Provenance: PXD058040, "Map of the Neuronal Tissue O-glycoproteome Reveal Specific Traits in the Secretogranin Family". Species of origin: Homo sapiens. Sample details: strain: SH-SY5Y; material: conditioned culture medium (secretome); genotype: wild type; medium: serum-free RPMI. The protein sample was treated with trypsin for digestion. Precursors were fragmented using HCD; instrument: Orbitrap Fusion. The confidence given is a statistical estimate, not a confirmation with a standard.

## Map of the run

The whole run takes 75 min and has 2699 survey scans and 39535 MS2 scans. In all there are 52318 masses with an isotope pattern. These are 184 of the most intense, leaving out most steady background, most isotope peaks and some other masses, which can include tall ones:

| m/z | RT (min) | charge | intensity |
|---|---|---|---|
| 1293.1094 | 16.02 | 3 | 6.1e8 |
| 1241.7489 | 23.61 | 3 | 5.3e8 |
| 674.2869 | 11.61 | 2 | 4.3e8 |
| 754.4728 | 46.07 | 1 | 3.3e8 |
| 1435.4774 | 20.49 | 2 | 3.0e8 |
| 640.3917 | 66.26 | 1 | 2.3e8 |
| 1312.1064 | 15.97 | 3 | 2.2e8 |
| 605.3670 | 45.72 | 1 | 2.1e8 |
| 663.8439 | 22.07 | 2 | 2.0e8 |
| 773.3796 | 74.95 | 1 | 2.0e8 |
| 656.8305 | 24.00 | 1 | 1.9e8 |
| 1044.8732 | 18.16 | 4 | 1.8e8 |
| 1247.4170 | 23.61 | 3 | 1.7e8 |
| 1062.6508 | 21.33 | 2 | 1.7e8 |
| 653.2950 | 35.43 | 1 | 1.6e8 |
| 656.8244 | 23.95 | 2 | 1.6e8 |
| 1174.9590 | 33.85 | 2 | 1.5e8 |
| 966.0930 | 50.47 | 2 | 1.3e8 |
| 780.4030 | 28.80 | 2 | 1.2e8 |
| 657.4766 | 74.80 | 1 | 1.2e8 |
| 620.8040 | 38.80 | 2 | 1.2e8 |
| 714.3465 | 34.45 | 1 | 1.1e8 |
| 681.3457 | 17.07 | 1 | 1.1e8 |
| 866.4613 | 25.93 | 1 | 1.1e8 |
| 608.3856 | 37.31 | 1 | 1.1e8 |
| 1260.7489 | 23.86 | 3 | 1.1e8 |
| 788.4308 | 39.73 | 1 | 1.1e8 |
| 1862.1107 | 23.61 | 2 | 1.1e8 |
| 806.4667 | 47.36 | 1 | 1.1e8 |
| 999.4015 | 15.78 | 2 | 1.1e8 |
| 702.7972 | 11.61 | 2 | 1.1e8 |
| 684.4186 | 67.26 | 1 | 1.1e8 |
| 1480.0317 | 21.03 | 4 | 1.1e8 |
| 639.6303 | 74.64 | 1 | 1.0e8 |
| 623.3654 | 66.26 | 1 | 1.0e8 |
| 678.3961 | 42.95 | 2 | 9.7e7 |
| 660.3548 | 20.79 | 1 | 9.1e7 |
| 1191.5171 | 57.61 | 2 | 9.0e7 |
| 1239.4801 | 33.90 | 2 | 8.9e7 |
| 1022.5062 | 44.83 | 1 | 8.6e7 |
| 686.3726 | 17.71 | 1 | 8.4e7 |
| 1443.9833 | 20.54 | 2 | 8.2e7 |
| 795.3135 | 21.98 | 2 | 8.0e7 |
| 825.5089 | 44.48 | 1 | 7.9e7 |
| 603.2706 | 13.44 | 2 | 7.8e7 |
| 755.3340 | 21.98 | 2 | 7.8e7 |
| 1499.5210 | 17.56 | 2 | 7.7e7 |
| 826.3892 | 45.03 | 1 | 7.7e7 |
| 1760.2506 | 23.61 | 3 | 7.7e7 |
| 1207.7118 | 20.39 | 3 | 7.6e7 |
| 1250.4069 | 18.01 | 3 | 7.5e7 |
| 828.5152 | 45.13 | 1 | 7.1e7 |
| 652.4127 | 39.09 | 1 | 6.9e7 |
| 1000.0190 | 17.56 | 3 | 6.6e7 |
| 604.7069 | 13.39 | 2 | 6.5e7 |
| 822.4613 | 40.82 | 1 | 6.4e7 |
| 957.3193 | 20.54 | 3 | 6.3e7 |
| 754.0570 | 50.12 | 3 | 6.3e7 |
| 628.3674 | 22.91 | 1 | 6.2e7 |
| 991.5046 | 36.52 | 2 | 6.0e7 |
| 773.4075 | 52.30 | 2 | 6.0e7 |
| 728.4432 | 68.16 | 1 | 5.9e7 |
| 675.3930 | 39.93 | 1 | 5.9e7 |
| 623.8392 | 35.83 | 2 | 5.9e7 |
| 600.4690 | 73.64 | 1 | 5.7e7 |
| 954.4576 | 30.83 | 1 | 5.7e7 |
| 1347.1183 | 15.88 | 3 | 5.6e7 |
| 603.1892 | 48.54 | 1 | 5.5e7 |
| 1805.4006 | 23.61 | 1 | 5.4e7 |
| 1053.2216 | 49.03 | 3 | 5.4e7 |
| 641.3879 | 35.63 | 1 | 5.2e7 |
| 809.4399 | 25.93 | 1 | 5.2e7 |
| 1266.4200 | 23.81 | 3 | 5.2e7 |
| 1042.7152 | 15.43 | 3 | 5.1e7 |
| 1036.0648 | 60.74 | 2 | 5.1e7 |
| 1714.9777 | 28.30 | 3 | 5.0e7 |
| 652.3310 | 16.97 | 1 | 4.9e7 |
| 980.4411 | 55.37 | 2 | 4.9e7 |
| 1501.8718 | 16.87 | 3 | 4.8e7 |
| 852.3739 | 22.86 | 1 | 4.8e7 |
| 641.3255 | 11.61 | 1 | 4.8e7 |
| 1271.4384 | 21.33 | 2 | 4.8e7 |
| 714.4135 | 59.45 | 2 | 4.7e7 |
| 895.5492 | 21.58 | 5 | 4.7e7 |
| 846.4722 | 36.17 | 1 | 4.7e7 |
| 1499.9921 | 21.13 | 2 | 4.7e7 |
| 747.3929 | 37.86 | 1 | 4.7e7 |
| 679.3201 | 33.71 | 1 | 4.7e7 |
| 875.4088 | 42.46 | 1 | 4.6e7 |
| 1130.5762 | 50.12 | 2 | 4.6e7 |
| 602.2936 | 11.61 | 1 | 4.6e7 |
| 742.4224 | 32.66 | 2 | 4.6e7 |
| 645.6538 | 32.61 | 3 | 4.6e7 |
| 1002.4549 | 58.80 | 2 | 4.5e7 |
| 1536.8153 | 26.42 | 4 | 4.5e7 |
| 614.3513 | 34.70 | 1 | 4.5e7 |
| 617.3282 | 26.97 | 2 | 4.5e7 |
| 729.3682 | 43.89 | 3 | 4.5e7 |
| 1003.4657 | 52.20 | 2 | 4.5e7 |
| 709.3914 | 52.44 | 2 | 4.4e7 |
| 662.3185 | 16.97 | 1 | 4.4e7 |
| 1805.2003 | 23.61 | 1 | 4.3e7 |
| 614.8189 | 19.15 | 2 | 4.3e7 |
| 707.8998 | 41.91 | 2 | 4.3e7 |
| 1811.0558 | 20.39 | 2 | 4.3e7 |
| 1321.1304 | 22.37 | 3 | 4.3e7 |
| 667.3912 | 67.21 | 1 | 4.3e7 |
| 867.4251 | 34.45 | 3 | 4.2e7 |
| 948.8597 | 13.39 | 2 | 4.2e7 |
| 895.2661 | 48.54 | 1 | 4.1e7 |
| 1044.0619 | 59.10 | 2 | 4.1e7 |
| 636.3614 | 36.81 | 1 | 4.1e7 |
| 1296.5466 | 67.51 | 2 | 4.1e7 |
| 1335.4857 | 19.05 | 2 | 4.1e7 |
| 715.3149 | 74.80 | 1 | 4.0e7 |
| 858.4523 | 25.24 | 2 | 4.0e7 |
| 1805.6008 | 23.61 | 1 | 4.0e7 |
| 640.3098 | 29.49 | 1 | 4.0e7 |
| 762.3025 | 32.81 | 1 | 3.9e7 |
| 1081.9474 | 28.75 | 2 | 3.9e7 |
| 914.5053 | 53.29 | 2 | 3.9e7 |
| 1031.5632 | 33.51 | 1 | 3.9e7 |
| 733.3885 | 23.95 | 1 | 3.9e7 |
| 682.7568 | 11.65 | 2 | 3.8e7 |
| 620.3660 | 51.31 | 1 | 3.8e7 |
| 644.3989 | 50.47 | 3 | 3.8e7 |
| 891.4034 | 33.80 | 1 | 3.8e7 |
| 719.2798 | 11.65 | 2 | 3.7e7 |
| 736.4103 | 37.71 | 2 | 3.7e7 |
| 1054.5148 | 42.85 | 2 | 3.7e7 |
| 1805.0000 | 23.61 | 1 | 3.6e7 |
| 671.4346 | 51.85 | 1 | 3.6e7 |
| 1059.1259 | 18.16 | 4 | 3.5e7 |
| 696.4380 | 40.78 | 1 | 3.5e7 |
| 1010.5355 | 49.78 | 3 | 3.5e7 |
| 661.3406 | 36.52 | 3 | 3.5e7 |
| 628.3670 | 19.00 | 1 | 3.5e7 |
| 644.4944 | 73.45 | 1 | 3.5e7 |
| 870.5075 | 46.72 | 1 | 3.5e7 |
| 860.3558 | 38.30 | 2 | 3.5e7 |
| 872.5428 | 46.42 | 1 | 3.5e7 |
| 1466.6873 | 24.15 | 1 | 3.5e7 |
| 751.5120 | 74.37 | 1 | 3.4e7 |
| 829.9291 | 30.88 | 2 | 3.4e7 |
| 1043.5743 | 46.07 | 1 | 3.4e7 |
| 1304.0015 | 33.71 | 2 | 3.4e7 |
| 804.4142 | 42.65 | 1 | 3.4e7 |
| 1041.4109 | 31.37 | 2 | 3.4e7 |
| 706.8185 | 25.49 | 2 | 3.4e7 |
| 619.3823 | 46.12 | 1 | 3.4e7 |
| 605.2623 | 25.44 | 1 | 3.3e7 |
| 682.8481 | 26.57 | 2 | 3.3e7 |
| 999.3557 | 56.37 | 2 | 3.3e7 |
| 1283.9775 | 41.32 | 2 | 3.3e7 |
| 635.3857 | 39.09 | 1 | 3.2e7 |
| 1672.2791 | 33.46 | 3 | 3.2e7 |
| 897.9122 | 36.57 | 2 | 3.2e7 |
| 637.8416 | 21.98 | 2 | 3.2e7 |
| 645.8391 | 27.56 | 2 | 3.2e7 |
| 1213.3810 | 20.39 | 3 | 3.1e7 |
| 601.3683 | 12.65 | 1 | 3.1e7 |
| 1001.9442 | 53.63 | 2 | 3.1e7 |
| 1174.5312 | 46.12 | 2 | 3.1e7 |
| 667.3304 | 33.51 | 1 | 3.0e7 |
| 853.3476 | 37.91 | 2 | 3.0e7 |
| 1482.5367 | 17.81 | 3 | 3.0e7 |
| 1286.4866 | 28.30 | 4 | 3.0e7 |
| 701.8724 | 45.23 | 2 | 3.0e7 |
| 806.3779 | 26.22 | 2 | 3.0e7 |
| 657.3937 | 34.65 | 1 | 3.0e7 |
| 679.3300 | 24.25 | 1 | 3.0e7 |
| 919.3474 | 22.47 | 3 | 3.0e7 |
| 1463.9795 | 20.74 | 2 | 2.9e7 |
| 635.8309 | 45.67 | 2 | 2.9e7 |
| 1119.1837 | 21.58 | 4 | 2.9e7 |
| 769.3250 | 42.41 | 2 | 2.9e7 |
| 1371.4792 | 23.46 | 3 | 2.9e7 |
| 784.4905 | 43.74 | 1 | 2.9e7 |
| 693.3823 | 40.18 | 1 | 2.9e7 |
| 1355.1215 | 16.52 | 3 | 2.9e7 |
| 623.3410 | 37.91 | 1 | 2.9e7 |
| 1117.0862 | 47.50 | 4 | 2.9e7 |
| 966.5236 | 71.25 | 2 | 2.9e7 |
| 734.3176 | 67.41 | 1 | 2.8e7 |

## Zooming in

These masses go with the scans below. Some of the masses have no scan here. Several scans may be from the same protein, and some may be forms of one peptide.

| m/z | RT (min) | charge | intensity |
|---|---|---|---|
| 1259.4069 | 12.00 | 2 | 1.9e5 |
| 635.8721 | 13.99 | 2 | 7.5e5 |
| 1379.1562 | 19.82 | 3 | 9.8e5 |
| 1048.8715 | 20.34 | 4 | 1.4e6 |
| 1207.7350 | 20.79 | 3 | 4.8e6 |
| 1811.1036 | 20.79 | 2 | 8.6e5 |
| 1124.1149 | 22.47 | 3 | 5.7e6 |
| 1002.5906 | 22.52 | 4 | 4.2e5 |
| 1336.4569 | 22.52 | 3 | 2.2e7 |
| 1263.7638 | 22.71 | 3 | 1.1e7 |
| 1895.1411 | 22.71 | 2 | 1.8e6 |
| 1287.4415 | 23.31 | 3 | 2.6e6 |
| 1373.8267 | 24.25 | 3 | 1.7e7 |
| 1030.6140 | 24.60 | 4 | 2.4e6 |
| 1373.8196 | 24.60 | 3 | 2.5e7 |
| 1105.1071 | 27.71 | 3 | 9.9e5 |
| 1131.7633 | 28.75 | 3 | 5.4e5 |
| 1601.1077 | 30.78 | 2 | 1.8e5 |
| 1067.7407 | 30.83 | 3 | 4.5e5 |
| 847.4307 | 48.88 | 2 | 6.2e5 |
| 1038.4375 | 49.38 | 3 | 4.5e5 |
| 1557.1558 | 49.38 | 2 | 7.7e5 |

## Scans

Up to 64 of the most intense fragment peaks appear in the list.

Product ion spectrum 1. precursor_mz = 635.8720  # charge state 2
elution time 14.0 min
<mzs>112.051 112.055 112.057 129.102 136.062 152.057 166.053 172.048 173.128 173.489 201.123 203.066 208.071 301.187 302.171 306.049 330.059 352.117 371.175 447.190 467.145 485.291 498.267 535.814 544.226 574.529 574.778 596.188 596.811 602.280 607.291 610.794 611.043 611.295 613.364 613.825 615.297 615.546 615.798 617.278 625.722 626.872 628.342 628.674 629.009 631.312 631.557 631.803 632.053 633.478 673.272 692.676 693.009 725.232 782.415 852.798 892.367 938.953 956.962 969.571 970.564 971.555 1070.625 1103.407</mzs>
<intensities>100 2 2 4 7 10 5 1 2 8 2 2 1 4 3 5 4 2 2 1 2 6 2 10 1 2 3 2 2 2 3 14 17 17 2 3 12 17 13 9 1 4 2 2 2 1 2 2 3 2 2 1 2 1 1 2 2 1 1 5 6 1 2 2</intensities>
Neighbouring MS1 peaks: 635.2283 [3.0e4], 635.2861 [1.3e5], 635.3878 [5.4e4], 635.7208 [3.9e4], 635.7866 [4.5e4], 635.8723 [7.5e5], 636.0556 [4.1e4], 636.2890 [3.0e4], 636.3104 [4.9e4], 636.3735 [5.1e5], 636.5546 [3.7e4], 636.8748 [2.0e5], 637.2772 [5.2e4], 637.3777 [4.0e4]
Best match: TVTPAKAVTTPGK (prob. 0.90)
Annotation: [(129.102, "y1-H2O"), (173.128, "a2"), (201.123, "b2"), (301.187, "y3"), (302.171, "b3"), (485.291, "y10++"), (535.814, "y11++"), (626.872, "precursor-H2O++"), (969.571, "y10"), (970.564, "b10"), (1070.625, "y11")]

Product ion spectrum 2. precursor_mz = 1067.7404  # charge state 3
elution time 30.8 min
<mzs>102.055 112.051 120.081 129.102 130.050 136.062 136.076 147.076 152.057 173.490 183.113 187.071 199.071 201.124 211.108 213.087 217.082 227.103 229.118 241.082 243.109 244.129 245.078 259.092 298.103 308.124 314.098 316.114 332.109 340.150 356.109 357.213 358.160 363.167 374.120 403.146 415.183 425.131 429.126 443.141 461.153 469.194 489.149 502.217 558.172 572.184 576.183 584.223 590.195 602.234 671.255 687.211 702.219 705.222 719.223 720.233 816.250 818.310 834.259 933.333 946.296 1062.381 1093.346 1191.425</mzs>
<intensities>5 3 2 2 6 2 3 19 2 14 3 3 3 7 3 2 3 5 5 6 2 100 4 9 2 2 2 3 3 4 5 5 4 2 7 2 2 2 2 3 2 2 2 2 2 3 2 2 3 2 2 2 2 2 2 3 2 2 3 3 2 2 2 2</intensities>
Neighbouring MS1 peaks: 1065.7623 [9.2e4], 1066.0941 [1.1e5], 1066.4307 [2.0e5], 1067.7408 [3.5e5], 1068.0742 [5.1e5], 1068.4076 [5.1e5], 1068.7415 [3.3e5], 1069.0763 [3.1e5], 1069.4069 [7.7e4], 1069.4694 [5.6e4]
Best match: EVEEDSEDEEM[Oxidation]SEDEEDDSSGEEVVIPQ (prob. 0.90)
Annotation: [(102.055, "a1"), (130.050, "y1-NH3"), (147.076, "y1"), (187.071, "int. GE"), (199.071, "int. SE-H2O"), (201.124, "a2"), (211.108, "b2-H2O"), (217.082, "int. SE"), (227.103, "y2-NH3"), (229.118, "b2"), (241.082, "int. EE-H2O"), (244.129, "y2"), (245.078, "int. ED"), (259.092, "int. EE"), (298.103, "int. GEE-H2O"), (314.098, "int. EDS-H2O"), (316.114, "int. GEE"), (332.109, "int. EDS"), (340.150, "b3-H2O"), (356.109, "int. EED-H2O"), (357.213, "y3"), (358.160, "b3"), (374.120, "int. EED"), (403.146, "int. SGEE"), (415.183, "int. GEEV"), (461.153, "int. EEDS"), (469.194, "b4-H2O"), (489.149, "int. DEED"), (584.223, "b5-H2O"), (602.234, "b5"), (671.255, "b6-H2O"), (818.310, "b7"), (933.333, "b8"), (1062.381, "b9"), (1191.425, "b10")]

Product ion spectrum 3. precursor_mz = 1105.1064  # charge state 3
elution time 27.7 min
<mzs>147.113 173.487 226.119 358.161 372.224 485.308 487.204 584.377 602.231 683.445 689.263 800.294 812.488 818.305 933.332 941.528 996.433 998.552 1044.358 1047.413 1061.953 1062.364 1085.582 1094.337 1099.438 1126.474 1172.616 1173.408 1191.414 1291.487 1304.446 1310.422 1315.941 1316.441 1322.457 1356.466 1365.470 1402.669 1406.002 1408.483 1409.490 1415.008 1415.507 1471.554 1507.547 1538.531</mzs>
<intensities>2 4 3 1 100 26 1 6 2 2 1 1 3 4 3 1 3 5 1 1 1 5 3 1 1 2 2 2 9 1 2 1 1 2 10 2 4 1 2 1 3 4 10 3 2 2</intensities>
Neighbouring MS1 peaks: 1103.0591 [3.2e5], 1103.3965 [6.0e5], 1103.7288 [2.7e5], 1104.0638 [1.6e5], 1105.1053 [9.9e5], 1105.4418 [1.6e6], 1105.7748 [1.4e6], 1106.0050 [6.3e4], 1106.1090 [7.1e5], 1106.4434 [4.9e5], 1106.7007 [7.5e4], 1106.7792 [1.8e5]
Against scan 2, the neutral mass is about 112.10 Da heavier. Shared peaks include that scan's b3, b5, b7, b8 and b10.
Best match: EVEEDSEDEEMSEDEEDDSSGEEVVIPQK (prob. 0.99)
Annotation: [(147.113, "y1"), (226.119, "int. PQ"), (358.161, "b3"), (372.224, "y3"), (485.308, "y4"), (487.204, "b4"), (584.377, "y5"), (602.231, "b5"), (683.445, "y6"), (689.263, "b6"), (800.294, "b7-H2O"), (812.488, "y7"), (818.305, "b7"), (933.332, "b8"), (941.528, "y8"), (996.433, "y18++"), (998.552, "y9"), (1044.358, "b9-H2O"), (1061.953, "y19++"), (1085.582, "y10"), (1099.438, "precursor-NH3+++"), (1126.474, "y20++"), (1172.616, "y11"), (1173.408, "b10-H2O"), (1191.414, "b10"), (1304.446, "b11-H2O"), (1322.457, "b11"), (1402.669, "y13"), (1409.490, "b12"), (1538.531, "b13")]

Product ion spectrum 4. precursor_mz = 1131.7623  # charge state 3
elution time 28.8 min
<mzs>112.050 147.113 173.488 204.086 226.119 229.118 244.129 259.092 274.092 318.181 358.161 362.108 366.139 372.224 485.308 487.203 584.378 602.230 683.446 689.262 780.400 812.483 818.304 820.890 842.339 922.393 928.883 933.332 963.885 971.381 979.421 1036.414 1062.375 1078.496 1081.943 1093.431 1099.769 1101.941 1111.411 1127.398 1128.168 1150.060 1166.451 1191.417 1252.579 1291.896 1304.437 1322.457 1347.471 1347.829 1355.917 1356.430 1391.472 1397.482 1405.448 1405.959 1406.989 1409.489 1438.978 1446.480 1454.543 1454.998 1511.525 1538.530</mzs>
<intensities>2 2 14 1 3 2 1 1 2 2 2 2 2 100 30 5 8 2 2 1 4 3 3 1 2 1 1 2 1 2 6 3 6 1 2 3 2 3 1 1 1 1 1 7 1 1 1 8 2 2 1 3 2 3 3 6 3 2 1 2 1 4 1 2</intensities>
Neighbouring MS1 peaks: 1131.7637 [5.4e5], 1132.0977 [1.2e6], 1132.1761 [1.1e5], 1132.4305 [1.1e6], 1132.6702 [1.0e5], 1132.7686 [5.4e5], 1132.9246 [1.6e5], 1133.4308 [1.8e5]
Relative to scan 3, the neutral mass is about 79.97 Da heavier. The peaks in common include scan 3's b12, b13, y1, y3, y4, y5, y6 and y7. Shifted by that mass, divided by the ion's charge: that scan's y11 to 1252.579, y18++ to 1036.414, y19++ to 1101.941, y20++ to 1166.451.
Best match: EVEEDSEDEEMSEDEEDDSS[Phospho]GEEVVIPQK (prob. 0.55); else EVEEDSEDEEMSEDEEDDS[Phospho]SGEEVVIPQK (prob. 0.40)
The fragments leave the site open.
Annotation for the leading candidate: [(147.113, "y1"), (226.119, "int. PQ"), (229.118, "b2"), (259.092, "int. EE"), (358.161, "b3"), (372.224, "y3"), (485.308, "y4"), (487.203, "b4"), (584.378, "y5"), (602.230, "b5"), (683.446, "y6"), (689.262, "b6"), (812.483, "y7"), (818.304, "b7"), (933.332, "b8"), (1036.414, "y18++"), (1062.375, "b9"), (1093.431, "y19-NH3++"), (1101.941, "y19++"), (1166.451, "y20++"), (1191.417, "b10"), (1252.579, "y11"), (1304.437, "b11-H2O"), (1322.457, "b11"), (1391.472, "b12-H2O"), (1409.489, "b12"), (1538.530, "b13")]

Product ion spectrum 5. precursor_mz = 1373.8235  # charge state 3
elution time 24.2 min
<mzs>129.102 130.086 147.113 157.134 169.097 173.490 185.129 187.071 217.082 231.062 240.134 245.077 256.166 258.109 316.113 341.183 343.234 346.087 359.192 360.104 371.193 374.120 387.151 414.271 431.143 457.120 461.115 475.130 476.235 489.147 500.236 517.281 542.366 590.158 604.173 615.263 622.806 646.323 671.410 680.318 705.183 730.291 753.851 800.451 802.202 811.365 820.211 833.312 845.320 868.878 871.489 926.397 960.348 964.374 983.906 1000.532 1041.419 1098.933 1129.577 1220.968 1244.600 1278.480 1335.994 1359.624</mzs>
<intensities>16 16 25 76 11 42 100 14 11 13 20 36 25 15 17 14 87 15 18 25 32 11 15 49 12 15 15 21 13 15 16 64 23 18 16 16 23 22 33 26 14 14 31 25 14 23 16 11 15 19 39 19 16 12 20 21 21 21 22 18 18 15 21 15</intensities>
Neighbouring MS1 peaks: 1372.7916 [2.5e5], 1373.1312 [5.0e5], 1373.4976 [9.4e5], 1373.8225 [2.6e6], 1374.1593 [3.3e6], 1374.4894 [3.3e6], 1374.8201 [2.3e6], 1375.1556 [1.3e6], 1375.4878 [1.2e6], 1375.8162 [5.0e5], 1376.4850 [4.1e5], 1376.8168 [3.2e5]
Best match: LAADEDDDDDDEEDDDEDDDDDDFDDEEAEEKAPVK via the M+1 peak (prob. 0.90)
Annotation: [(129.102, "y1-H2O"), (130.086, "y1-NH3"), (147.113, "y1"), (157.134, "a2"), (169.097, "int. AP"), (185.129, "b2"), (187.071, "int. AD"), (217.082, "int. DE-CO"), (231.062, "int. DD"), (245.077, "int. DE"), (256.166, "b3"), (258.109, "int. AAD"), (316.113, "int. ADE"), (343.234, "y3"), (346.087, "int. DDD"), (360.104, "int. DED"), (371.193, "b4"), (374.120, "int. DEE"), (387.151, "int. AADE"), (414.271, "y4"), (431.143, "int. ADED"), (461.115, "int. DDDD"), (475.130, "int. DEDD"), (489.147, "int. DDEE"), (500.236, "b5"), (542.366, "y5"), (615.263, "b6"), (622.806, "y11++"), (671.410, "y6"), (680.318, "y12++"), (730.291, "b7"), (753.851, "y13++"), (800.451, "y7"), (811.365, "y14++"), (845.320, "b8"), (868.878, "y15++"), (871.489, "y8"), (926.397, "y16++"), (960.348, "b9"), (983.906, "y17++"), (1000.532, "y9"), (1041.419, "y18++"), (1098.933, "y19++"), (1129.577, "y10"), (1220.968, "y21++"), (1244.600, "y11"), (1278.480, "y22++"), (1335.994, "y23++"), (1359.624, "y12")]

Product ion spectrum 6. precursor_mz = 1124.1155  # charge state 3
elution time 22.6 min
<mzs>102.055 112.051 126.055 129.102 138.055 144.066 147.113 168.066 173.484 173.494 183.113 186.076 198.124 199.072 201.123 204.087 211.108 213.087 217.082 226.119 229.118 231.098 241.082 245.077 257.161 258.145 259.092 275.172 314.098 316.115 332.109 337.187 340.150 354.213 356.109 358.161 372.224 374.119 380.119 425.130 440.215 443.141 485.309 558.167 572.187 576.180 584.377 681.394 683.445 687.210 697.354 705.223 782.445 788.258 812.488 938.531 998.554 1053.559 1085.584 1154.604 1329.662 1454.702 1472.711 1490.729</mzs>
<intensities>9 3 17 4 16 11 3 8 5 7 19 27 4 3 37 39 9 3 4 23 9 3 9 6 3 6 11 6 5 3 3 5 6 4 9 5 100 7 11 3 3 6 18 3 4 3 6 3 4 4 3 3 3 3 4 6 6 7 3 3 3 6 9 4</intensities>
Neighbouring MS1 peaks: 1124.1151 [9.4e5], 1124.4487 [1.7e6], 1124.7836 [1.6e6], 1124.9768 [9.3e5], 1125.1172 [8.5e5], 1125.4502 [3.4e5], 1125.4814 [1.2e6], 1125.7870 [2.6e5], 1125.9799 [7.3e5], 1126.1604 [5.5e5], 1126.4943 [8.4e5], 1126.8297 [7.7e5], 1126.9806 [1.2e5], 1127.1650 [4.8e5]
Best match: no reliable match

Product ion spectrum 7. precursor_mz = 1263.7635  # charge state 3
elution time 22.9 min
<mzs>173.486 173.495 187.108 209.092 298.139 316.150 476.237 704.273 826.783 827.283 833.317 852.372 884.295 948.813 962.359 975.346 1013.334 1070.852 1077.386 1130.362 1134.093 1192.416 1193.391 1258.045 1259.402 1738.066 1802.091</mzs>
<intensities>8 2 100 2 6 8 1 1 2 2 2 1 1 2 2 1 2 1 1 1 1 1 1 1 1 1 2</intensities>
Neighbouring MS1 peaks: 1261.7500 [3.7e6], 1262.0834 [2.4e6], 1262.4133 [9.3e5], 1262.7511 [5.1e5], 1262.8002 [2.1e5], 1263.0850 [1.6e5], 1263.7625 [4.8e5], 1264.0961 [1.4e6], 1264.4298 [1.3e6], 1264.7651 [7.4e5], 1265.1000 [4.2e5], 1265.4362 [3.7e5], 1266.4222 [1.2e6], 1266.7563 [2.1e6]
Best match: KEDSDEEEDDDSEEDEEDDEDEDEDEDEIEPA (prob. 0.90)
Annotation: [(187.108, "y2"), (298.139, "y3-H2O"), (316.150, "y3"), (704.273, "b6"), (826.783, "b14++"), (827.283, "b14++ iso1"), (833.317, "b7"), (884.295, "b15++"), (948.813, "b16++"), (962.359, "b8"), (1013.334, "b17++"), (1070.852, "b18++"), (1077.386, "b9"), (1192.416, "b10"), (1802.091, "b30++")]

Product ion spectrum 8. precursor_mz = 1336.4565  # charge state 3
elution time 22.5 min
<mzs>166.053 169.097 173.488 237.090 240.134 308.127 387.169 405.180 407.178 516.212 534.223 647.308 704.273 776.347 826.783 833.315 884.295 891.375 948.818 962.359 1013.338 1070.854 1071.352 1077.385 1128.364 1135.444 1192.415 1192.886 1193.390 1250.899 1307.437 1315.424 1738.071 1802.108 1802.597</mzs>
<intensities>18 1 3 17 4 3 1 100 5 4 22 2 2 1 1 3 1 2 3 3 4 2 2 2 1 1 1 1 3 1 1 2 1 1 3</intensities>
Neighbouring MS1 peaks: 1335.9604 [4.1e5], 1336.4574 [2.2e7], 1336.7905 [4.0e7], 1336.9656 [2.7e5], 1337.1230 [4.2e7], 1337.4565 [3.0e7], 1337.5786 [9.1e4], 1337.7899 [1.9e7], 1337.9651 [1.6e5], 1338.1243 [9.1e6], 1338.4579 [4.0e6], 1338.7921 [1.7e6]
Relative to scan 7, this peptide measures about 218.08 Da heavier. Shared peaks include scan 7's b8, b9, b10, b14++, b15++, b16++, b17++ and b18++. Shifted by that mass: that scan's y2 to 405.180 (y4 here), y3 to 534.223 (y5 here).
Best match: KEDSDEEEDDDSEEDEEDDEDEDEDEDEIEPAAM[Oxidation] (prob. 0.99)
Annotation: [(166.053, "y1"), (169.097, "int. PA"), (237.090, "y2"), (240.134, "b2-H2O"), (308.127, "y3"), (387.169, "y4-H2O"), (405.180, "y4"), (516.212, "y5-H2O"), (534.223, "y5"), (647.308, "y6"), (704.273, "b6"), (776.347, "y7"), (826.783, "b14++"), (833.315, "b7"), (884.295, "b15++"), (891.375, "y8"), (948.818, "b16++"), (962.359, "b8"), (1013.338, "b17++"), (1070.854, "b18++"), (1071.352, "b18++ iso1"), (1077.385, "b9"), (1128.364, "b19++"), (1135.444, "y10"), (1192.415, "b10"), (1192.886, "b20++"), (1193.390, "b20++ iso1"), (1307.437, "b11")]

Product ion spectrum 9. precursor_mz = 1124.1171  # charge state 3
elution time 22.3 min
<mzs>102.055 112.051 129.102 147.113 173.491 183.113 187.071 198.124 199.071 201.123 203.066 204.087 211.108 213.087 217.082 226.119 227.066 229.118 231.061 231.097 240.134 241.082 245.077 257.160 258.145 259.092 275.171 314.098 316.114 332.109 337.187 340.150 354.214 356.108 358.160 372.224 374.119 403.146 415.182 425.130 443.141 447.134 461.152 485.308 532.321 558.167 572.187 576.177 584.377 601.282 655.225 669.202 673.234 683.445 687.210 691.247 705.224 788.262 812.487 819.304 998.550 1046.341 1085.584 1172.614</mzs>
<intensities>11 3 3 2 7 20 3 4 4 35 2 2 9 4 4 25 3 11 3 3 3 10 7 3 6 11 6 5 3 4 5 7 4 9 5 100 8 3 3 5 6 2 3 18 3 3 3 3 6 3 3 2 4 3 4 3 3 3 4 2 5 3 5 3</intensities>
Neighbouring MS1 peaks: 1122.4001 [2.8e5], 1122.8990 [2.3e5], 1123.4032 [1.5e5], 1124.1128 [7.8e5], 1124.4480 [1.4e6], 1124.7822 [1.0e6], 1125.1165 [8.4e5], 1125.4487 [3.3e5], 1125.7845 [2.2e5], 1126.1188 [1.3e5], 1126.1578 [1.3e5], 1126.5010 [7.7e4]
Best match: no reliable match

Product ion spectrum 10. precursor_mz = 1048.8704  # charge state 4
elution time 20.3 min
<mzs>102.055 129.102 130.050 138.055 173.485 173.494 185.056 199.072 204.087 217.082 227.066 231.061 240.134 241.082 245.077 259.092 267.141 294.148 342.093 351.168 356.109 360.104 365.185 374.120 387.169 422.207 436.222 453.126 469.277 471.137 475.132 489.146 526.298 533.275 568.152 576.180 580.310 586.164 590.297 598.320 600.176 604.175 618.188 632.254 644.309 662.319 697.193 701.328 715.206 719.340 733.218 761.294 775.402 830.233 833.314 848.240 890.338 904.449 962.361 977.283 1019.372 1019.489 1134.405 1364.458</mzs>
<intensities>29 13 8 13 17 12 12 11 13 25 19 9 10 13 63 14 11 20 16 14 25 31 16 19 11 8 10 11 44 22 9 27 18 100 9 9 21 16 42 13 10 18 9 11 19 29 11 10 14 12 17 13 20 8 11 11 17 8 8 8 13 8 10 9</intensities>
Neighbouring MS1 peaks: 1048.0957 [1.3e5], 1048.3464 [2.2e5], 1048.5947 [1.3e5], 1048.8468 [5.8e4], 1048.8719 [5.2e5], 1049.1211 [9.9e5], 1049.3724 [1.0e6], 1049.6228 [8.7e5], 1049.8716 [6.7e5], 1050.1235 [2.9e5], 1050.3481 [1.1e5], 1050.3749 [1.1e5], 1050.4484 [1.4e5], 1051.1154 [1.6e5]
Best match: [Carbamidomethyl]-KEDSDEEEDDDSEEDEEDDEDEDEDEDEIEPAAM[Oxidation]K (prob. 0.20); else KED[Carbamidomethyl]SDEEEDDDSEEDEEDDEDEDEDEDEIEPAAM[Oxidation]K (prob. 0.05); else KEDSD[Carbamidomethyl]EEEDDDSEEDEEDDEDEDEDEDEIEPAAM[Oxidation]K (prob. 0.05)
The fragments leave the site open.
Annotation for the leading candidate: [(102.055, "imm(E)"), (129.102, "y1-H2O"), (240.134, "int. PAA"), (267.141, "y5++"), (294.148, "y2"), (342.093, "int. EDD-H2O"), (356.109, "int. DEE-H2O"), (360.104, "int. EDD"), (365.185, "y3"), (374.120, "int. DEE"), (387.169, "int. PAAM[Oxidation]"), (436.222, "y4"), (469.277, "y5-CH4SO"), (475.132, "int. EDDD"), (489.146, "int. EEDD"), (533.275, "y5"), (598.320, "y6-CH4SO"), (632.254, "b5"), (644.309, "y6-H2O"), (662.319, "y6"), (761.294, "b6"), (775.402, "y7"), (890.338, "b7"), (904.449, "y8"), (1019.372, "b8"), (1134.405, "b9"), (1364.458, "b11")]

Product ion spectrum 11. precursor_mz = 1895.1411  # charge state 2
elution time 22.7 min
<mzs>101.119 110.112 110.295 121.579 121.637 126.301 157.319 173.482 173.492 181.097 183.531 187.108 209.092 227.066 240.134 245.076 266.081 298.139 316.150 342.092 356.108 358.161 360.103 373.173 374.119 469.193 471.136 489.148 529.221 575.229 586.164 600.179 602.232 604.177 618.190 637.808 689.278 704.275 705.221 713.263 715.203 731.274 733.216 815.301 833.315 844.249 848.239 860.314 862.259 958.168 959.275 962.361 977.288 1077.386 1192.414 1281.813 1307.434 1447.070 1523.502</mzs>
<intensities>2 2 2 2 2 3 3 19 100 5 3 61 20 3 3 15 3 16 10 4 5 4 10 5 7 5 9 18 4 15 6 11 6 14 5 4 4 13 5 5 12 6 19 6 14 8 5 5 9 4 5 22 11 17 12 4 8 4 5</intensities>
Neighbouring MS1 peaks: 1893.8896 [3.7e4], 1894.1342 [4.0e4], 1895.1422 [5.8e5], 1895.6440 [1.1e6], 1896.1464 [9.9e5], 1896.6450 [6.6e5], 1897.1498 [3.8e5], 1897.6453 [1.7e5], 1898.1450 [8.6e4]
The same neutral mass as scan 7, in a different charge state and at about the same time. The peaks in common include that scan's b6, b7, b8, b9, b10, y2 and y3.
Best match: KEDSDEEEDDDSEEDEEDDEDEDEDEDEIEPA (prob. 0.90)
Annotation: [(187.108, "y2"), (240.134, "b2-H2O"), (298.139, "y3-H2O"), (316.150, "y3"), (342.092, "int. EDD-H2O"), (356.108, "int. DEE-H2O"), (358.161, "int. DEI"), (360.103, "int. EDD"), (373.173, "b3"), (374.119, "int. DEE"), (489.148, "int. EEDD"), (575.229, "b5"), (704.275, "b6"), (815.301, "b7-H2O"), (833.315, "b7"), (962.361, "b8"), (1077.386, "b9"), (1192.414, "b10"), (1307.434, "b11"), (1523.502, "b13")]

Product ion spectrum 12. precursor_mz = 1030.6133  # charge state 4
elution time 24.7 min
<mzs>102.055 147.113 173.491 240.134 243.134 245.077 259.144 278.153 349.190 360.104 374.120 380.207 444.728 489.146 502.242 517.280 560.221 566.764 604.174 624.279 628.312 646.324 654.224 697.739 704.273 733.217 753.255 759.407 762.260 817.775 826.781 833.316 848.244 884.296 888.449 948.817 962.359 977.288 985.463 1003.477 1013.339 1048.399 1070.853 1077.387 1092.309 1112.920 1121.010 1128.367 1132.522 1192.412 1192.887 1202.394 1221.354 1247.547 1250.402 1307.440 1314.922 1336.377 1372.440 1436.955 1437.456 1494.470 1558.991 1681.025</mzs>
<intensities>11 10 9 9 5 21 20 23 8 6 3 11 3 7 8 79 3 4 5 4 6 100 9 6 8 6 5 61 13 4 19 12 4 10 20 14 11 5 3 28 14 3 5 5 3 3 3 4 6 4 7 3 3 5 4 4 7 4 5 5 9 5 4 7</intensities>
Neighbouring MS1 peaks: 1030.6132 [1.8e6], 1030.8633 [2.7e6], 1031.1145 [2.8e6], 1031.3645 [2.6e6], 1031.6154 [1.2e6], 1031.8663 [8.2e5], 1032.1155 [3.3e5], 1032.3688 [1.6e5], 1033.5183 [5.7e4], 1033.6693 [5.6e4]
Compared with scan 7, this peptide measures about 330.16 Da heavier. Shared peaks include that scan's b8, b9, b10, b14++, b15++, b16++, b17++ and b18++.
Best match: KEDSDEEEDDDSEEDEEDDEDEDEDEDEIEPAAMK (prob. 0.99)
Annotation: [(102.055, "imm(E)"), (147.113, "y1"), (240.134, "b2-H2O"), (243.134, "int. EI"), (245.077, "int. ED"), (259.144, "y5++"), (278.153, "y2"), (349.190, "y3"), (360.104, "int. EDD"), (374.120, "int. DEE"), (380.207, "y7++"), (444.728, "y8++"), (489.146, "int. EEDD"), (502.242, "y9++"), (517.280, "y5"), (566.764, "y10++"), (624.279, "y11++"), (628.312, "y6-H2O"), (646.324, "y6"), (654.224, "b11++"), (697.739, "b12++"), (704.273, "b6"), (753.255, "b13-H2O++"), (759.407, "y7"), (762.260, "b13++"), (817.775, "b14-H2O++"), (826.781, "b14++"), (833.316, "b7"), (884.296, "b15++"), (888.449, "y8"), (948.817, "b16++"), (962.359, "b8"), (985.463, "y9-H2O"), (1003.477, "y9"), (1013.339, "b17++"), (1070.853, "b18++"), (1077.387, "b9"), (1128.367, "b19++"), (1132.522, "y10"), (1192.412, "b10"), (1192.887, "b20++"), (1247.547, "y11"), (1250.402, "b21++"), (1307.440, "b11"), (1314.922, "b22++"), (1372.440, "b23++"), (1436.955, "b24++"), (1437.456, "b24++ iso1"), (1494.470, "b25++"), (1558.991, "b26++"), (1681.025, "b28++")]

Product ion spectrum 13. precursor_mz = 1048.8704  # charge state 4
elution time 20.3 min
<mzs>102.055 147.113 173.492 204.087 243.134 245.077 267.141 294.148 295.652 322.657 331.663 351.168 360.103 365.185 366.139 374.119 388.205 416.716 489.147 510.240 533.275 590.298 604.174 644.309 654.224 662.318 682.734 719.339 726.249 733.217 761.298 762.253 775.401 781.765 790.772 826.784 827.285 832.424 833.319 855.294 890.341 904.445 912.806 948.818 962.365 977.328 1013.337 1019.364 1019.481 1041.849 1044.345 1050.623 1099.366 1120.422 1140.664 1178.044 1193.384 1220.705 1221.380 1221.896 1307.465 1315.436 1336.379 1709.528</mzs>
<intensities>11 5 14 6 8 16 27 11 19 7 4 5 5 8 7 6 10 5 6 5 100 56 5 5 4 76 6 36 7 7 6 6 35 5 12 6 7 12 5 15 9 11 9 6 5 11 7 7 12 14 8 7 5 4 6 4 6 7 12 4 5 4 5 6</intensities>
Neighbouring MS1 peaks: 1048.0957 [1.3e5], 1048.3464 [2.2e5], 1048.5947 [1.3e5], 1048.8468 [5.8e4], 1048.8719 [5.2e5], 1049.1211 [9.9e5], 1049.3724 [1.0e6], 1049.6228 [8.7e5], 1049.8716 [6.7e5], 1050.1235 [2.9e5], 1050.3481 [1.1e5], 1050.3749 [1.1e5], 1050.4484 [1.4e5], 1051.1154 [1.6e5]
Best match: K[Carbamidomethyl]EDSDEEEDDDSEEDEEDDEDEDEDEDEIEPAAM[Oxidation]K (prob. 0.30); else [Carbamidomethyl]-KEDSDEEEDDDSEEDEEDDEDEDEDEDEIEPAAM[Oxidation]K (prob. 0.20)
The fragments leave the site open.
Annotation for the leading candidate: [(102.055, "imm(E)"), (147.113, "y1"), (243.134, "int. EI"), (245.077, "int. ED"), (267.141, "y5++"), (294.148, "y2"), (322.657, "y6-H2O++"), (331.663, "y6++"), (360.103, "int. EDD"), (365.185, "y3"), (374.119, "int. DEE"), (388.205, "y7++"), (489.147, "int. EEDD"), (510.240, "y9++"), (533.275, "y5"), (644.309, "y6-H2O"), (662.318, "y6"), (682.734, "b11++"), (726.249, "b12++"), (761.298, "b6"), (775.401, "y7"), (781.765, "b13-H2O++"), (790.772, "b13++"), (855.294, "b14++"), (890.341, "b7"), (904.445, "y8"), (912.806, "b15++"), (977.328, "b16++"), (1019.481, "y9"), (1041.849, "b17++"), (1099.366, "b18++"), (1120.422, "y19++"), (1709.528, "b28++")]

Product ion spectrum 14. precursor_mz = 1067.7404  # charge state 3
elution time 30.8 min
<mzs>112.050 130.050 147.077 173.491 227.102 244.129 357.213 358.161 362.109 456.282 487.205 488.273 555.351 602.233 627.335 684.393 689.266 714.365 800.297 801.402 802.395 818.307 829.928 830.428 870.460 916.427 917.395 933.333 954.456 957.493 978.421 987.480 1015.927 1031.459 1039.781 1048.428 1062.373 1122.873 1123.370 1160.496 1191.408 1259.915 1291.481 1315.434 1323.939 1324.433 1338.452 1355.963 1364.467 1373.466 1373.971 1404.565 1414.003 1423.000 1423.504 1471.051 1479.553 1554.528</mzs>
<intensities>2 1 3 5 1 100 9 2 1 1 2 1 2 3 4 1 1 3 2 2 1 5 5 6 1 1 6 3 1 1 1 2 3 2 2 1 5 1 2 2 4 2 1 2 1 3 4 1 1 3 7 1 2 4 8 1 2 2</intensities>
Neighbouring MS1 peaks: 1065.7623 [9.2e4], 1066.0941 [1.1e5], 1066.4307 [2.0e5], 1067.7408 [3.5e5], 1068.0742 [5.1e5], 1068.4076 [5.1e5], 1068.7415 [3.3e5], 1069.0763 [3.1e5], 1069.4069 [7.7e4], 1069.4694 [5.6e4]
Same precursor as scan 2 and at about the same time. The peaks in common include that scan's b5, b7, b8, b9, b10, y1, y2 and y3.
Best match: EVEEDSEDEEM[Oxidation]SEDEEDDSSGEEVVIPQ (prob. 0.99)
Annotation: [(130.050, "y1-NH3"), (147.077, "y1"), (227.102, "y2-NH3"), (244.129, "y2"), (357.213, "y3"), (358.161, "b3"), (456.282, "y4"), (487.205, "b4"), (555.351, "y5"), (602.233, "b5"), (684.393, "y6"), (689.266, "b6"), (800.297, "b7-H2O"), (818.307, "b7"), (870.460, "y8"), (933.333, "b8"), (957.493, "y9"), (1062.373, "b9"), (1191.408, "b10"), (1338.452, "b11"), (1554.528, "b13")]

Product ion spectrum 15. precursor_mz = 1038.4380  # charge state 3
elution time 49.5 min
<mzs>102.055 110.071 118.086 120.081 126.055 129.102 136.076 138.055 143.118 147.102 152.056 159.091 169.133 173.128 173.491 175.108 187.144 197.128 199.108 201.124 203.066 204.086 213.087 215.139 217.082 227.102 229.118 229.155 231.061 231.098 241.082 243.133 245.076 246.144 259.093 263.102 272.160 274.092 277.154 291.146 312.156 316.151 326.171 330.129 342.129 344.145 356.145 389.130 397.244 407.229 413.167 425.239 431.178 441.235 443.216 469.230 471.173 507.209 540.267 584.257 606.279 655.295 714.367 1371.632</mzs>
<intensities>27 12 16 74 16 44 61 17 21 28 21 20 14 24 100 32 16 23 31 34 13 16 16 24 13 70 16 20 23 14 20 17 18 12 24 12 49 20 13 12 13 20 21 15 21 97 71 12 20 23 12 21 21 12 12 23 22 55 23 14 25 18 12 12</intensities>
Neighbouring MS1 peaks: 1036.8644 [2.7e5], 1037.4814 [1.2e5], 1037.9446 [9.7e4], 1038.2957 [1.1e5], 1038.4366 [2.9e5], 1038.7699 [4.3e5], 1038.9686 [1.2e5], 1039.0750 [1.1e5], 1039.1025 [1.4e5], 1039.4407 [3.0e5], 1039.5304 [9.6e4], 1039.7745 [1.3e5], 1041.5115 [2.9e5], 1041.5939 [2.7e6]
Best match: DDIYVSDVEDDGDDTSLDSDLDPEELAGV (prob. 0.90)
Annotation: [(102.055, "imm(E)"), (118.086, "y1"), (136.076, "imm(Y)"), (175.108, "y2"), (203.066, "a2"), (231.061, "b2"), (246.144, "y3"), (316.151, "a3"), (326.171, "int. LDP"), (342.129, "int. DPE"), (344.145, "b3"), (356.145, "int. PEE"), (389.130, "int. GDDT"), (431.178, "int. SDVE"), (443.216, "int. EELA"), (469.230, "int. PEEL"), (471.173, "int. DPEE"), (507.209, "b4"), (540.267, "int. PEELA"), (606.279, "b5"), (714.367, "y7")]

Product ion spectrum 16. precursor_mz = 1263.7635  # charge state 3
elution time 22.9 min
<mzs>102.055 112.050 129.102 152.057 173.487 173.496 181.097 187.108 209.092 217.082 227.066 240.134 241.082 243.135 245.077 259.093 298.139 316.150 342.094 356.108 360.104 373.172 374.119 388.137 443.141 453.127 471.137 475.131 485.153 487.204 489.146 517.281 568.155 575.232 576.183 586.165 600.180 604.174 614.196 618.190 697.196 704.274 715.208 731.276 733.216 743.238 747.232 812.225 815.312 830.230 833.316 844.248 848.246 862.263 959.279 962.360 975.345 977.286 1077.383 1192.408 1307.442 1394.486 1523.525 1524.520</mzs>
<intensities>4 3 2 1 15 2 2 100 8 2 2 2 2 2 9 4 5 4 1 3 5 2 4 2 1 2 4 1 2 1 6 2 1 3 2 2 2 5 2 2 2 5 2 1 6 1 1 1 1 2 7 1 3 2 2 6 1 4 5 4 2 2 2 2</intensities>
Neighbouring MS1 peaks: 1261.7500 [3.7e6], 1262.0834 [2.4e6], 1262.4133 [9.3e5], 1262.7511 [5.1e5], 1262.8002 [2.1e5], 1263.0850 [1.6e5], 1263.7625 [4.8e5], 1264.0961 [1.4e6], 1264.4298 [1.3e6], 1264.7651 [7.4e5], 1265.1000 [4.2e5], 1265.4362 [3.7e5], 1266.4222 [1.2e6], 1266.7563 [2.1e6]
The same precursor as scan 7 and at about the same time. The peaks in common include scan 7's b6, b7, b8, b9, b10, y2 and y3.
Best match: KEDSDEEEDDDSEEDEEDDEDEDEDEDEIEPA (prob. 0.90)
Annotation: [(102.055, "imm(E)"), (187.108, "y2"), (217.082, "int. SE"), (227.066, "int. ED-H2O"), (240.134, "b2-H2O"), (241.082, "int. EE-H2O"), (243.135, "int. EI"), (245.077, "int. ED"), (259.093, "int. EE"), (298.139, "y3-H2O"), (316.150, "y3"), (342.094, "int. EDD-H2O"), (356.108, "int. DEE-H2O"), (360.104, "int. EDD"), (373.172, "b3"), (374.119, "int. DEE"), (388.137, "int. EEE"), (475.131, "int. EDDD"), (487.204, "int. EDEI"), (489.146, "int. EEDD"), (575.232, "b5"), (704.274, "b6"), (815.312, "b7-H2O"), (833.316, "b7"), (962.360, "b8"), (1077.383, "b9"), (1192.408, "b10"), (1307.442, "b11"), (1523.525, "b13"), (1524.520, "b13 iso1")]

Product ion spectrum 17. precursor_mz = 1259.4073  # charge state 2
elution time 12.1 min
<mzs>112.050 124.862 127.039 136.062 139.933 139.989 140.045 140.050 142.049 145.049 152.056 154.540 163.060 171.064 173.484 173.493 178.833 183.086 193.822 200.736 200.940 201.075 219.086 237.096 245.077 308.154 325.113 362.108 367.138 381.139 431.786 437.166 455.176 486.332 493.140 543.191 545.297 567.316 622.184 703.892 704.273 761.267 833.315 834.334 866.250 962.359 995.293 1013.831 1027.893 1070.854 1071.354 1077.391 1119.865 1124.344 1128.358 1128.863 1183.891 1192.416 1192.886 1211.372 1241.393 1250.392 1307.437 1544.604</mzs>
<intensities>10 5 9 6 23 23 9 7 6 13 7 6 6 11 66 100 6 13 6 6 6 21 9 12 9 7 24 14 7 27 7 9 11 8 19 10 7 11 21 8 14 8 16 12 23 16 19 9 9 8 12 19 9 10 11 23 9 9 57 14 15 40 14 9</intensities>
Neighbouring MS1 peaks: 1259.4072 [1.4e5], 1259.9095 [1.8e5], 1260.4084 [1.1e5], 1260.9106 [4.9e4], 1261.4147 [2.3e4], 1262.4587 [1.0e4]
Relative to scan 11, this peptide measures about 1271.47 Da lighter. Shared peaks include that scan's b6, b7, b8, b9, b10 and b11.
Best match: KEDSDEEEDDDSEEDEEDDED (prob. 0.99)
Annotation: [(245.077, "y2-H2O"), (493.140, "y4"), (622.184, "y5"), (704.273, "b6"), (833.315, "b7"), (866.250, "y7"), (962.359, "b8"), (995.293, "y8"), (1070.854, "b18++"), (1071.354, "b18++ iso1"), (1077.391, "b9"), (1119.865, "b19-NH3++"), (1124.344, "y9"), (1128.358, "b19++"), (1128.863, "b19++ iso1"), (1183.891, "b20-H2O++"), (1192.416, "b10"), (1192.886, "b20++"), (1211.372, "y10"), (1250.392, "precursor-H2O++"), (1307.437, "b11")]

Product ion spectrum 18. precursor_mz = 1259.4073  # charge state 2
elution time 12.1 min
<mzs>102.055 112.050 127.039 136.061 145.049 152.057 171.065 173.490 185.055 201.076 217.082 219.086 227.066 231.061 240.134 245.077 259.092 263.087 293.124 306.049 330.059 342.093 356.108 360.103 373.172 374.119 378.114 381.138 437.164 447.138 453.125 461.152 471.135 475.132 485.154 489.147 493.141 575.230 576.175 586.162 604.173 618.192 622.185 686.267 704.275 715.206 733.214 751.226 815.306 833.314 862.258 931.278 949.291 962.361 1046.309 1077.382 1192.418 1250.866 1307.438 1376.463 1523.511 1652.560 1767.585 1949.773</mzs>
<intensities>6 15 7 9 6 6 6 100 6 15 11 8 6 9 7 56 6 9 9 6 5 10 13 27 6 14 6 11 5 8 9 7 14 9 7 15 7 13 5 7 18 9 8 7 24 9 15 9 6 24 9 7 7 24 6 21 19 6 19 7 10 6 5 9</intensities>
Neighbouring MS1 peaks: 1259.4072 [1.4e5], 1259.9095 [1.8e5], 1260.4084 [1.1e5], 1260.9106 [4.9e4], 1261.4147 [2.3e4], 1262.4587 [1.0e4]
Same precursor as scan 17 and at about the same time. The peaks in common include that scan's b6, b7, b8, b9, b10, b11, y4 and y5.
Best match: KEDSDEEEDDDSEEDEEDDED (prob. 0.99)
Annotation: [(102.055, "imm(E)"), (217.082, "int. SE"), (231.061, "int. DD"), (240.134, "b2-H2O"), (245.077, "y2-H2O"), (259.092, "int. EE"), (263.087, "y2"), (356.108, "int. DEE-H2O"), (360.103, "y3-H2O"), (373.172, "b3"), (374.119, "int. DEE"), (378.114, "y3"), (447.138, "int. EDSD"), (461.152, "int. SDEE"), (475.132, "y4-H2O"), (489.147, "int. EEDD"), (493.141, "y4"), (575.230, "b5"), (604.173, "y5-H2O"), (622.185, "y5"), (686.267, "b6-H2O"), (704.275, "b6"), (733.214, "y6-H2O"), (751.226, "y6"), (815.306, "b7-H2O"), (833.314, "b7"), (962.361, "b8"), (1077.382, "b9"), (1192.418, "b10"), (1307.438, "b11"), (1376.463, "b12-H2O"), (1523.511, "b13"), (1652.560, "b14"), (1767.585, "b15")]

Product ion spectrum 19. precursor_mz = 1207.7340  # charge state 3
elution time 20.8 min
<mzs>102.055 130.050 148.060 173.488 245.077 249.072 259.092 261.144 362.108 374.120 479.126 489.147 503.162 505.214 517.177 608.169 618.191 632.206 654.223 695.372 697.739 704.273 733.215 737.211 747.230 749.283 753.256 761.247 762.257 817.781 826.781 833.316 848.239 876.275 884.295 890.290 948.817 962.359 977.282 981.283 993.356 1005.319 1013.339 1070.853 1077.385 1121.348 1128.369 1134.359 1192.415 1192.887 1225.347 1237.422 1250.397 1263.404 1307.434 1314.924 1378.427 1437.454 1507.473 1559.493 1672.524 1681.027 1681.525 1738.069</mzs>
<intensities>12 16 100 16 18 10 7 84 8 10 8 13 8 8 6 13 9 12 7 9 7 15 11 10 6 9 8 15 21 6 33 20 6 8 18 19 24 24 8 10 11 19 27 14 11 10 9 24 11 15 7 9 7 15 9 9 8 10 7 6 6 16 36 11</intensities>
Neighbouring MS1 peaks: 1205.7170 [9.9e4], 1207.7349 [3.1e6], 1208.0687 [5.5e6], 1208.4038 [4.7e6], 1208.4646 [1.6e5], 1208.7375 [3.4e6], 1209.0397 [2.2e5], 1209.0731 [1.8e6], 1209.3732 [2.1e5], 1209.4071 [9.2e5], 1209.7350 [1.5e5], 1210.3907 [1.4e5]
Against scan 11, this peptide measures about 168.09 Da lighter. Shared peaks include that scan's b6, b7, b8, b9, b10 and b11. Shifted by that mass: that scan's y3 to 148.060 (y1 here).
Best match: KEDSDEEEDDDSEEDEEDDEDEDEDEDEIE (prob. 0.99)
Annotation: [(102.055, "imm(E)"), (130.050, "y1-H2O"), (148.060, "y1"), (245.077, "int. ED"), (259.092, "int. EE"), (261.144, "y2"), (374.120, "int. DEE"), (489.147, "int. EEDD"), (503.162, "int. DEEE"), (505.214, "y4"), (654.223, "b11++"), (697.739, "b12++"), (704.273, "b6"), (749.283, "y6"), (753.256, "b13-H2O++"), (762.257, "b13++"), (817.781, "b14-H2O++"), (826.781, "b14++"), (833.316, "b7"), (884.295, "b15++"), (948.817, "b16++"), (962.359, "b8"), (993.356, "y8"), (1013.339, "b17++"), (1070.853, "b18++"), (1077.385, "b9"), (1128.369, "b19++"), (1192.415, "b10"), (1192.887, "b20++"), (1237.422, "y10"), (1250.397, "b21++"), (1307.434, "b11"), (1314.924, "b22++"), (1672.524, "b28-NH3++"), (1681.027, "b28++"), (1681.525, "b28++ iso1")]

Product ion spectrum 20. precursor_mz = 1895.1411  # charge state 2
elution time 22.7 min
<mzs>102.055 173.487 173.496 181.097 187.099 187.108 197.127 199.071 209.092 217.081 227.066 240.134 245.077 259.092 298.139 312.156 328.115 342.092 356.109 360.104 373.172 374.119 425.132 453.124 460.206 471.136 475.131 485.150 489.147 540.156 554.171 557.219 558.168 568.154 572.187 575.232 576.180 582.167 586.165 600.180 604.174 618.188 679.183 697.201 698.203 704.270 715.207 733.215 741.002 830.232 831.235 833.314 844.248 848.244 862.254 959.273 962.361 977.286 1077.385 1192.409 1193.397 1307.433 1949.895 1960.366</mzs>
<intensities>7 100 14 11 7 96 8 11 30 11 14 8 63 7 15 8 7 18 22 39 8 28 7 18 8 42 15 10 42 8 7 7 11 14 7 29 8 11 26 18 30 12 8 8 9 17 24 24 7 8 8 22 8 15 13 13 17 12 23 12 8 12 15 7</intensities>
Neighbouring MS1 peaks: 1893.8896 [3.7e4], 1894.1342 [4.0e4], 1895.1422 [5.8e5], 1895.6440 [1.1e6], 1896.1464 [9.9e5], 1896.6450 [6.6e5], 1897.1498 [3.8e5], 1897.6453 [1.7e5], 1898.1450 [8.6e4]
The same precursor as scan 11 and at about the same time. Recurring here: that scan's b5, b6, b7, b8, b9, b10, b11 and y2.
Best match: KEDSDEEEDDDSEEDEEDDEDEDEDEDEIEPA (prob. 0.90)
Annotation: [(102.055, "imm(E)"), (187.108, "y2"), (240.134, "b2-H2O"), (298.139, "y3-H2O"), (342.092, "int. EDD-H2O"), (356.109, "int. DEE-H2O"), (360.104, "int. EDD"), (373.172, "b3"), (374.119, "int. DEE"), (460.206, "b4"), (475.131, "int. EDDD"), (489.147, "int. EEDD"), (557.219, "b5-H2O"), (575.232, "b5"), (704.270, "b6"), (833.314, "b7"), (962.361, "b8"), (1077.385, "b9"), (1192.409, "b10"), (1307.433, "b11")]

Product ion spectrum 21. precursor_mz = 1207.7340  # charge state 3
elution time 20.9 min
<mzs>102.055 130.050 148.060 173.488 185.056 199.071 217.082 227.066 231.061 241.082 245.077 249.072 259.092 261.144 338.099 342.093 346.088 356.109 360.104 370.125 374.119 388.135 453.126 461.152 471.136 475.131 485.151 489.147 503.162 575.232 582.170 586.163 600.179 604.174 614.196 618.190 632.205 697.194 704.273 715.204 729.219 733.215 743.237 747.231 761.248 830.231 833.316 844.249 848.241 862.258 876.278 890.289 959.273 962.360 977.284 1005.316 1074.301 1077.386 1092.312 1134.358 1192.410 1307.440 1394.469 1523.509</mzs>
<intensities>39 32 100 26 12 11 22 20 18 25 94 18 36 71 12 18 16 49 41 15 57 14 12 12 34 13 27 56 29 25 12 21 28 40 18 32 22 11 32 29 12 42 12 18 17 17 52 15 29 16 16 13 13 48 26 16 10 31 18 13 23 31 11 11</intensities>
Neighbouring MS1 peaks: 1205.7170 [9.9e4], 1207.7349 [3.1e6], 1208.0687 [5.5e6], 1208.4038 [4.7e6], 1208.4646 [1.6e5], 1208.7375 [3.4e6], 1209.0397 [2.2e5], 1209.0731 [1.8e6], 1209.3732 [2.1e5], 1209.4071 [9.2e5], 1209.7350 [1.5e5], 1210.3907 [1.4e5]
Same precursor as scan 19 and at about the same time. Shared peaks include that scan's b6, b7, b8, b9, b10, b11, y1 and y2.
Best match: KEDSDEEEDDDSEEDEEDDEDEDEDEDEIE (prob. 0.90)
Annotation: [(102.055, "imm(E)"), (130.050, "y1-H2O"), (148.060, "y1"), (261.144, "y2"), (342.093, "int. EDD-H2O"), (346.088, "int. DDD"), (356.109, "int. DEE-H2O"), (360.104, "int. EDD"), (370.125, "int. EEE-H2O"), (374.119, "int. DEE"), (388.135, "int. EEE"), (461.152, "int. SDEE"), (475.131, "int. EDDD"), (489.147, "int. EEDD"), (503.162, "int. DEEE"), (575.232, "b5"), (704.273, "b6"), (833.316, "b7"), (962.360, "b8"), (1077.386, "b9"), (1192.410, "b10"), (1307.440, "b11"), (1394.469, "b12"), (1523.509, "b13")]

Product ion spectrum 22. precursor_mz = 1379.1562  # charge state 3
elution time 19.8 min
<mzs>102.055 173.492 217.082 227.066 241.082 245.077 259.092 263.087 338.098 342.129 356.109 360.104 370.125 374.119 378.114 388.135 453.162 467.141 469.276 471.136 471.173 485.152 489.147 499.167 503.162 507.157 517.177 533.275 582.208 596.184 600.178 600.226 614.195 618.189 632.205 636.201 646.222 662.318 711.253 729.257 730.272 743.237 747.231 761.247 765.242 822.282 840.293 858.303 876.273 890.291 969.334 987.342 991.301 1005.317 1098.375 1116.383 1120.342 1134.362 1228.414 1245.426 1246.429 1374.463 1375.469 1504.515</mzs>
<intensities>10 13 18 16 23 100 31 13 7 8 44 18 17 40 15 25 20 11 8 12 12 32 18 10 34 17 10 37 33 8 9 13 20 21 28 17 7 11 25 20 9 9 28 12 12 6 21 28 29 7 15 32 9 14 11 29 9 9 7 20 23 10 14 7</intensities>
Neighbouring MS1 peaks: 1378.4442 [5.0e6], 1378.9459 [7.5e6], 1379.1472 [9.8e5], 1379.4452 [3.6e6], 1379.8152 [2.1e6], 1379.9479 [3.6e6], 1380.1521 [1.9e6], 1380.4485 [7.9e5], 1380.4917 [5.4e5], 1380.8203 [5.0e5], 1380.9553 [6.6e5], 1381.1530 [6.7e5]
Best match: unassigned

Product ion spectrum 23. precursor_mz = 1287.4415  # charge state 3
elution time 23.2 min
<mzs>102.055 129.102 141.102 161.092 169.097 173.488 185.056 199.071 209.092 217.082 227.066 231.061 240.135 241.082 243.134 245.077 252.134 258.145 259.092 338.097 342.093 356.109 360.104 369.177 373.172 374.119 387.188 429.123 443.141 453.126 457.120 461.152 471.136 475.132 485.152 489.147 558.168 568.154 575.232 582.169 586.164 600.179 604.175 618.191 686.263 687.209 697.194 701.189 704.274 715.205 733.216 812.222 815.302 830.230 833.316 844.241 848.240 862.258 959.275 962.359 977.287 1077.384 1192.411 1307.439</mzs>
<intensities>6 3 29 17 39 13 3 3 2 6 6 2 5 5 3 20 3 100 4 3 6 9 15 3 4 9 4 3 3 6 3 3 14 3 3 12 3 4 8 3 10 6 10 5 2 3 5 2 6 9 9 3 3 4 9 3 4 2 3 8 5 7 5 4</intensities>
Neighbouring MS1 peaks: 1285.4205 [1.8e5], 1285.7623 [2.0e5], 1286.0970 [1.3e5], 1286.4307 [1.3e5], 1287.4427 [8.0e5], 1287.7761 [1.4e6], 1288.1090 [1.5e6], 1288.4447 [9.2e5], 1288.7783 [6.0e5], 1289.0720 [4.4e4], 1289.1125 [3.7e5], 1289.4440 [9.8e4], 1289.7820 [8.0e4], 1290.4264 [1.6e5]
Against scan 7, this peptide measures about 71.03 Da heavier. The peaks in common include scan 7's b6, b7, b8, b9 and b10. Moved by the same mass: that scan's y3 to 387.188 (y4 here).
Best match: KEDSDEEEDDDSEEDEEDDEDEDEDEDEIEPAA (prob. 0.90)
Annotation: [(102.055, "imm(E)"), (161.092, "y2"), (240.135, "b2-H2O"), (258.145, "b2"), (342.093, "int. EDD-H2O"), (356.109, "int. DEE-H2O"), (360.104, "int. EDD"), (369.177, "y4-H2O"), (373.172, "b3"), (374.119, "int. DEE"), (387.188, "y4"), (461.152, "int. SDEE"), (475.132, "int. EDDD"), (489.147, "int. EEDD"), (575.232, "b5"), (686.263, "b6-H2O"), (704.274, "b6"), (815.302, "b7-H2O"), (833.316, "b7"), (962.359, "b8"), (1077.384, "b9"), (1192.411, "b10"), (1307.439, "b11")]

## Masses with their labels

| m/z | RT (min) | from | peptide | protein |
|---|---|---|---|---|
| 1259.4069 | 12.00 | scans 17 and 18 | KEDSDEEEDDDSEEDEEDDED | NCL |
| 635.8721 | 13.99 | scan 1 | TVTPAKAVTTPGK | NCL |
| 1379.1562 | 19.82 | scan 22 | not assigned | - |
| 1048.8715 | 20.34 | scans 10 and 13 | K[Carbamidomethyl]EDSDEEEDDDSEEDEEDDEDEDEDEDEIEPAAM[Oxidation]K (only a guess) | NCL, if the peptide is right |
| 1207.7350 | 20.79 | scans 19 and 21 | KEDSDEEEDDDSEEDEEDDEDEDEDEDEIE | NCL |
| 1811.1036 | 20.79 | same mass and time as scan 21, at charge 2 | KEDSDEEEDDDSEEDEEDDEDEDEDEDEIE | NCL |
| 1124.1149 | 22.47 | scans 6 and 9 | not assigned | - |
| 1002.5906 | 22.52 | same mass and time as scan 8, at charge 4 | KEDSDEEEDDDSEEDEEDDEDEDEDEDEIEPAAM[Oxidation] | NCL |
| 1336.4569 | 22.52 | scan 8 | KEDSDEEEDDDSEEDEEDDEDEDEDEDEIEPAAM[Oxidation] | NCL |
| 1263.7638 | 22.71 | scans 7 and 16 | KEDSDEEEDDDSEEDEEDDEDEDEDEDEIEPA | NCL |
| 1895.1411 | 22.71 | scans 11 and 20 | KEDSDEEEDDDSEEDEEDDEDEDEDEDEIEPA | NCL |
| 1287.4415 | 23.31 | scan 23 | KEDSDEEEDDDSEEDEEDDEDEDEDEDEIEPAA | NCL |
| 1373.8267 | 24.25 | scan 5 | LAADEDDDDDDEEDDDEDDDDDDFDDEEAEEKAPVK via the M+1 peak | NPM1 |
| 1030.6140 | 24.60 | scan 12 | KEDSDEEEDDDSEEDEEDDEDEDEDEDEIEPAAMK | NCL |
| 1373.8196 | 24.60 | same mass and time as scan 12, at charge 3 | KEDSDEEEDDDSEEDEEDDEDEDEDEDEIEPAAMK | NCL |
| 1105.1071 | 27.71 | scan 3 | EVEEDSEDEEMSEDEEDDSSGEEVVIPQK | NCL |
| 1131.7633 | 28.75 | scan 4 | EVEEDSEDEEMSEDEEDDSS[Phospho]GEEVVIPQK (site uncertain) | NCL |
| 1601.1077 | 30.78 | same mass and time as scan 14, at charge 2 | EVEEDSEDEEM[Oxidation]SEDEEDDSSGEEVVIPQ | NCL |
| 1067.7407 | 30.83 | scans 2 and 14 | EVEEDSEDEEM[Oxidation]SEDEEDDSSGEEVVIPQ | NCL |
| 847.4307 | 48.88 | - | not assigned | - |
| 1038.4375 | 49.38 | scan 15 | DDIYVSDVEDDGDDTSLDSDLDPEELAGV | FTSJ3 |
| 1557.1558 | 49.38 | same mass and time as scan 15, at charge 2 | DDIYVSDVEDDGDDTSLDSDLDPEELAGV | FTSJ3 |

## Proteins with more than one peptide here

- Scans 1, 2, 3, 4, 7, 8, 11, 12, 14, 16, 17, 18, 19, 20, 21 and 23: 9 peptides of Nucleolin (NCL, P19338). These scans cover residues 23-51, 97-109 and 142-176 of its 710 residues. Scans 10 and 13 may belong here too.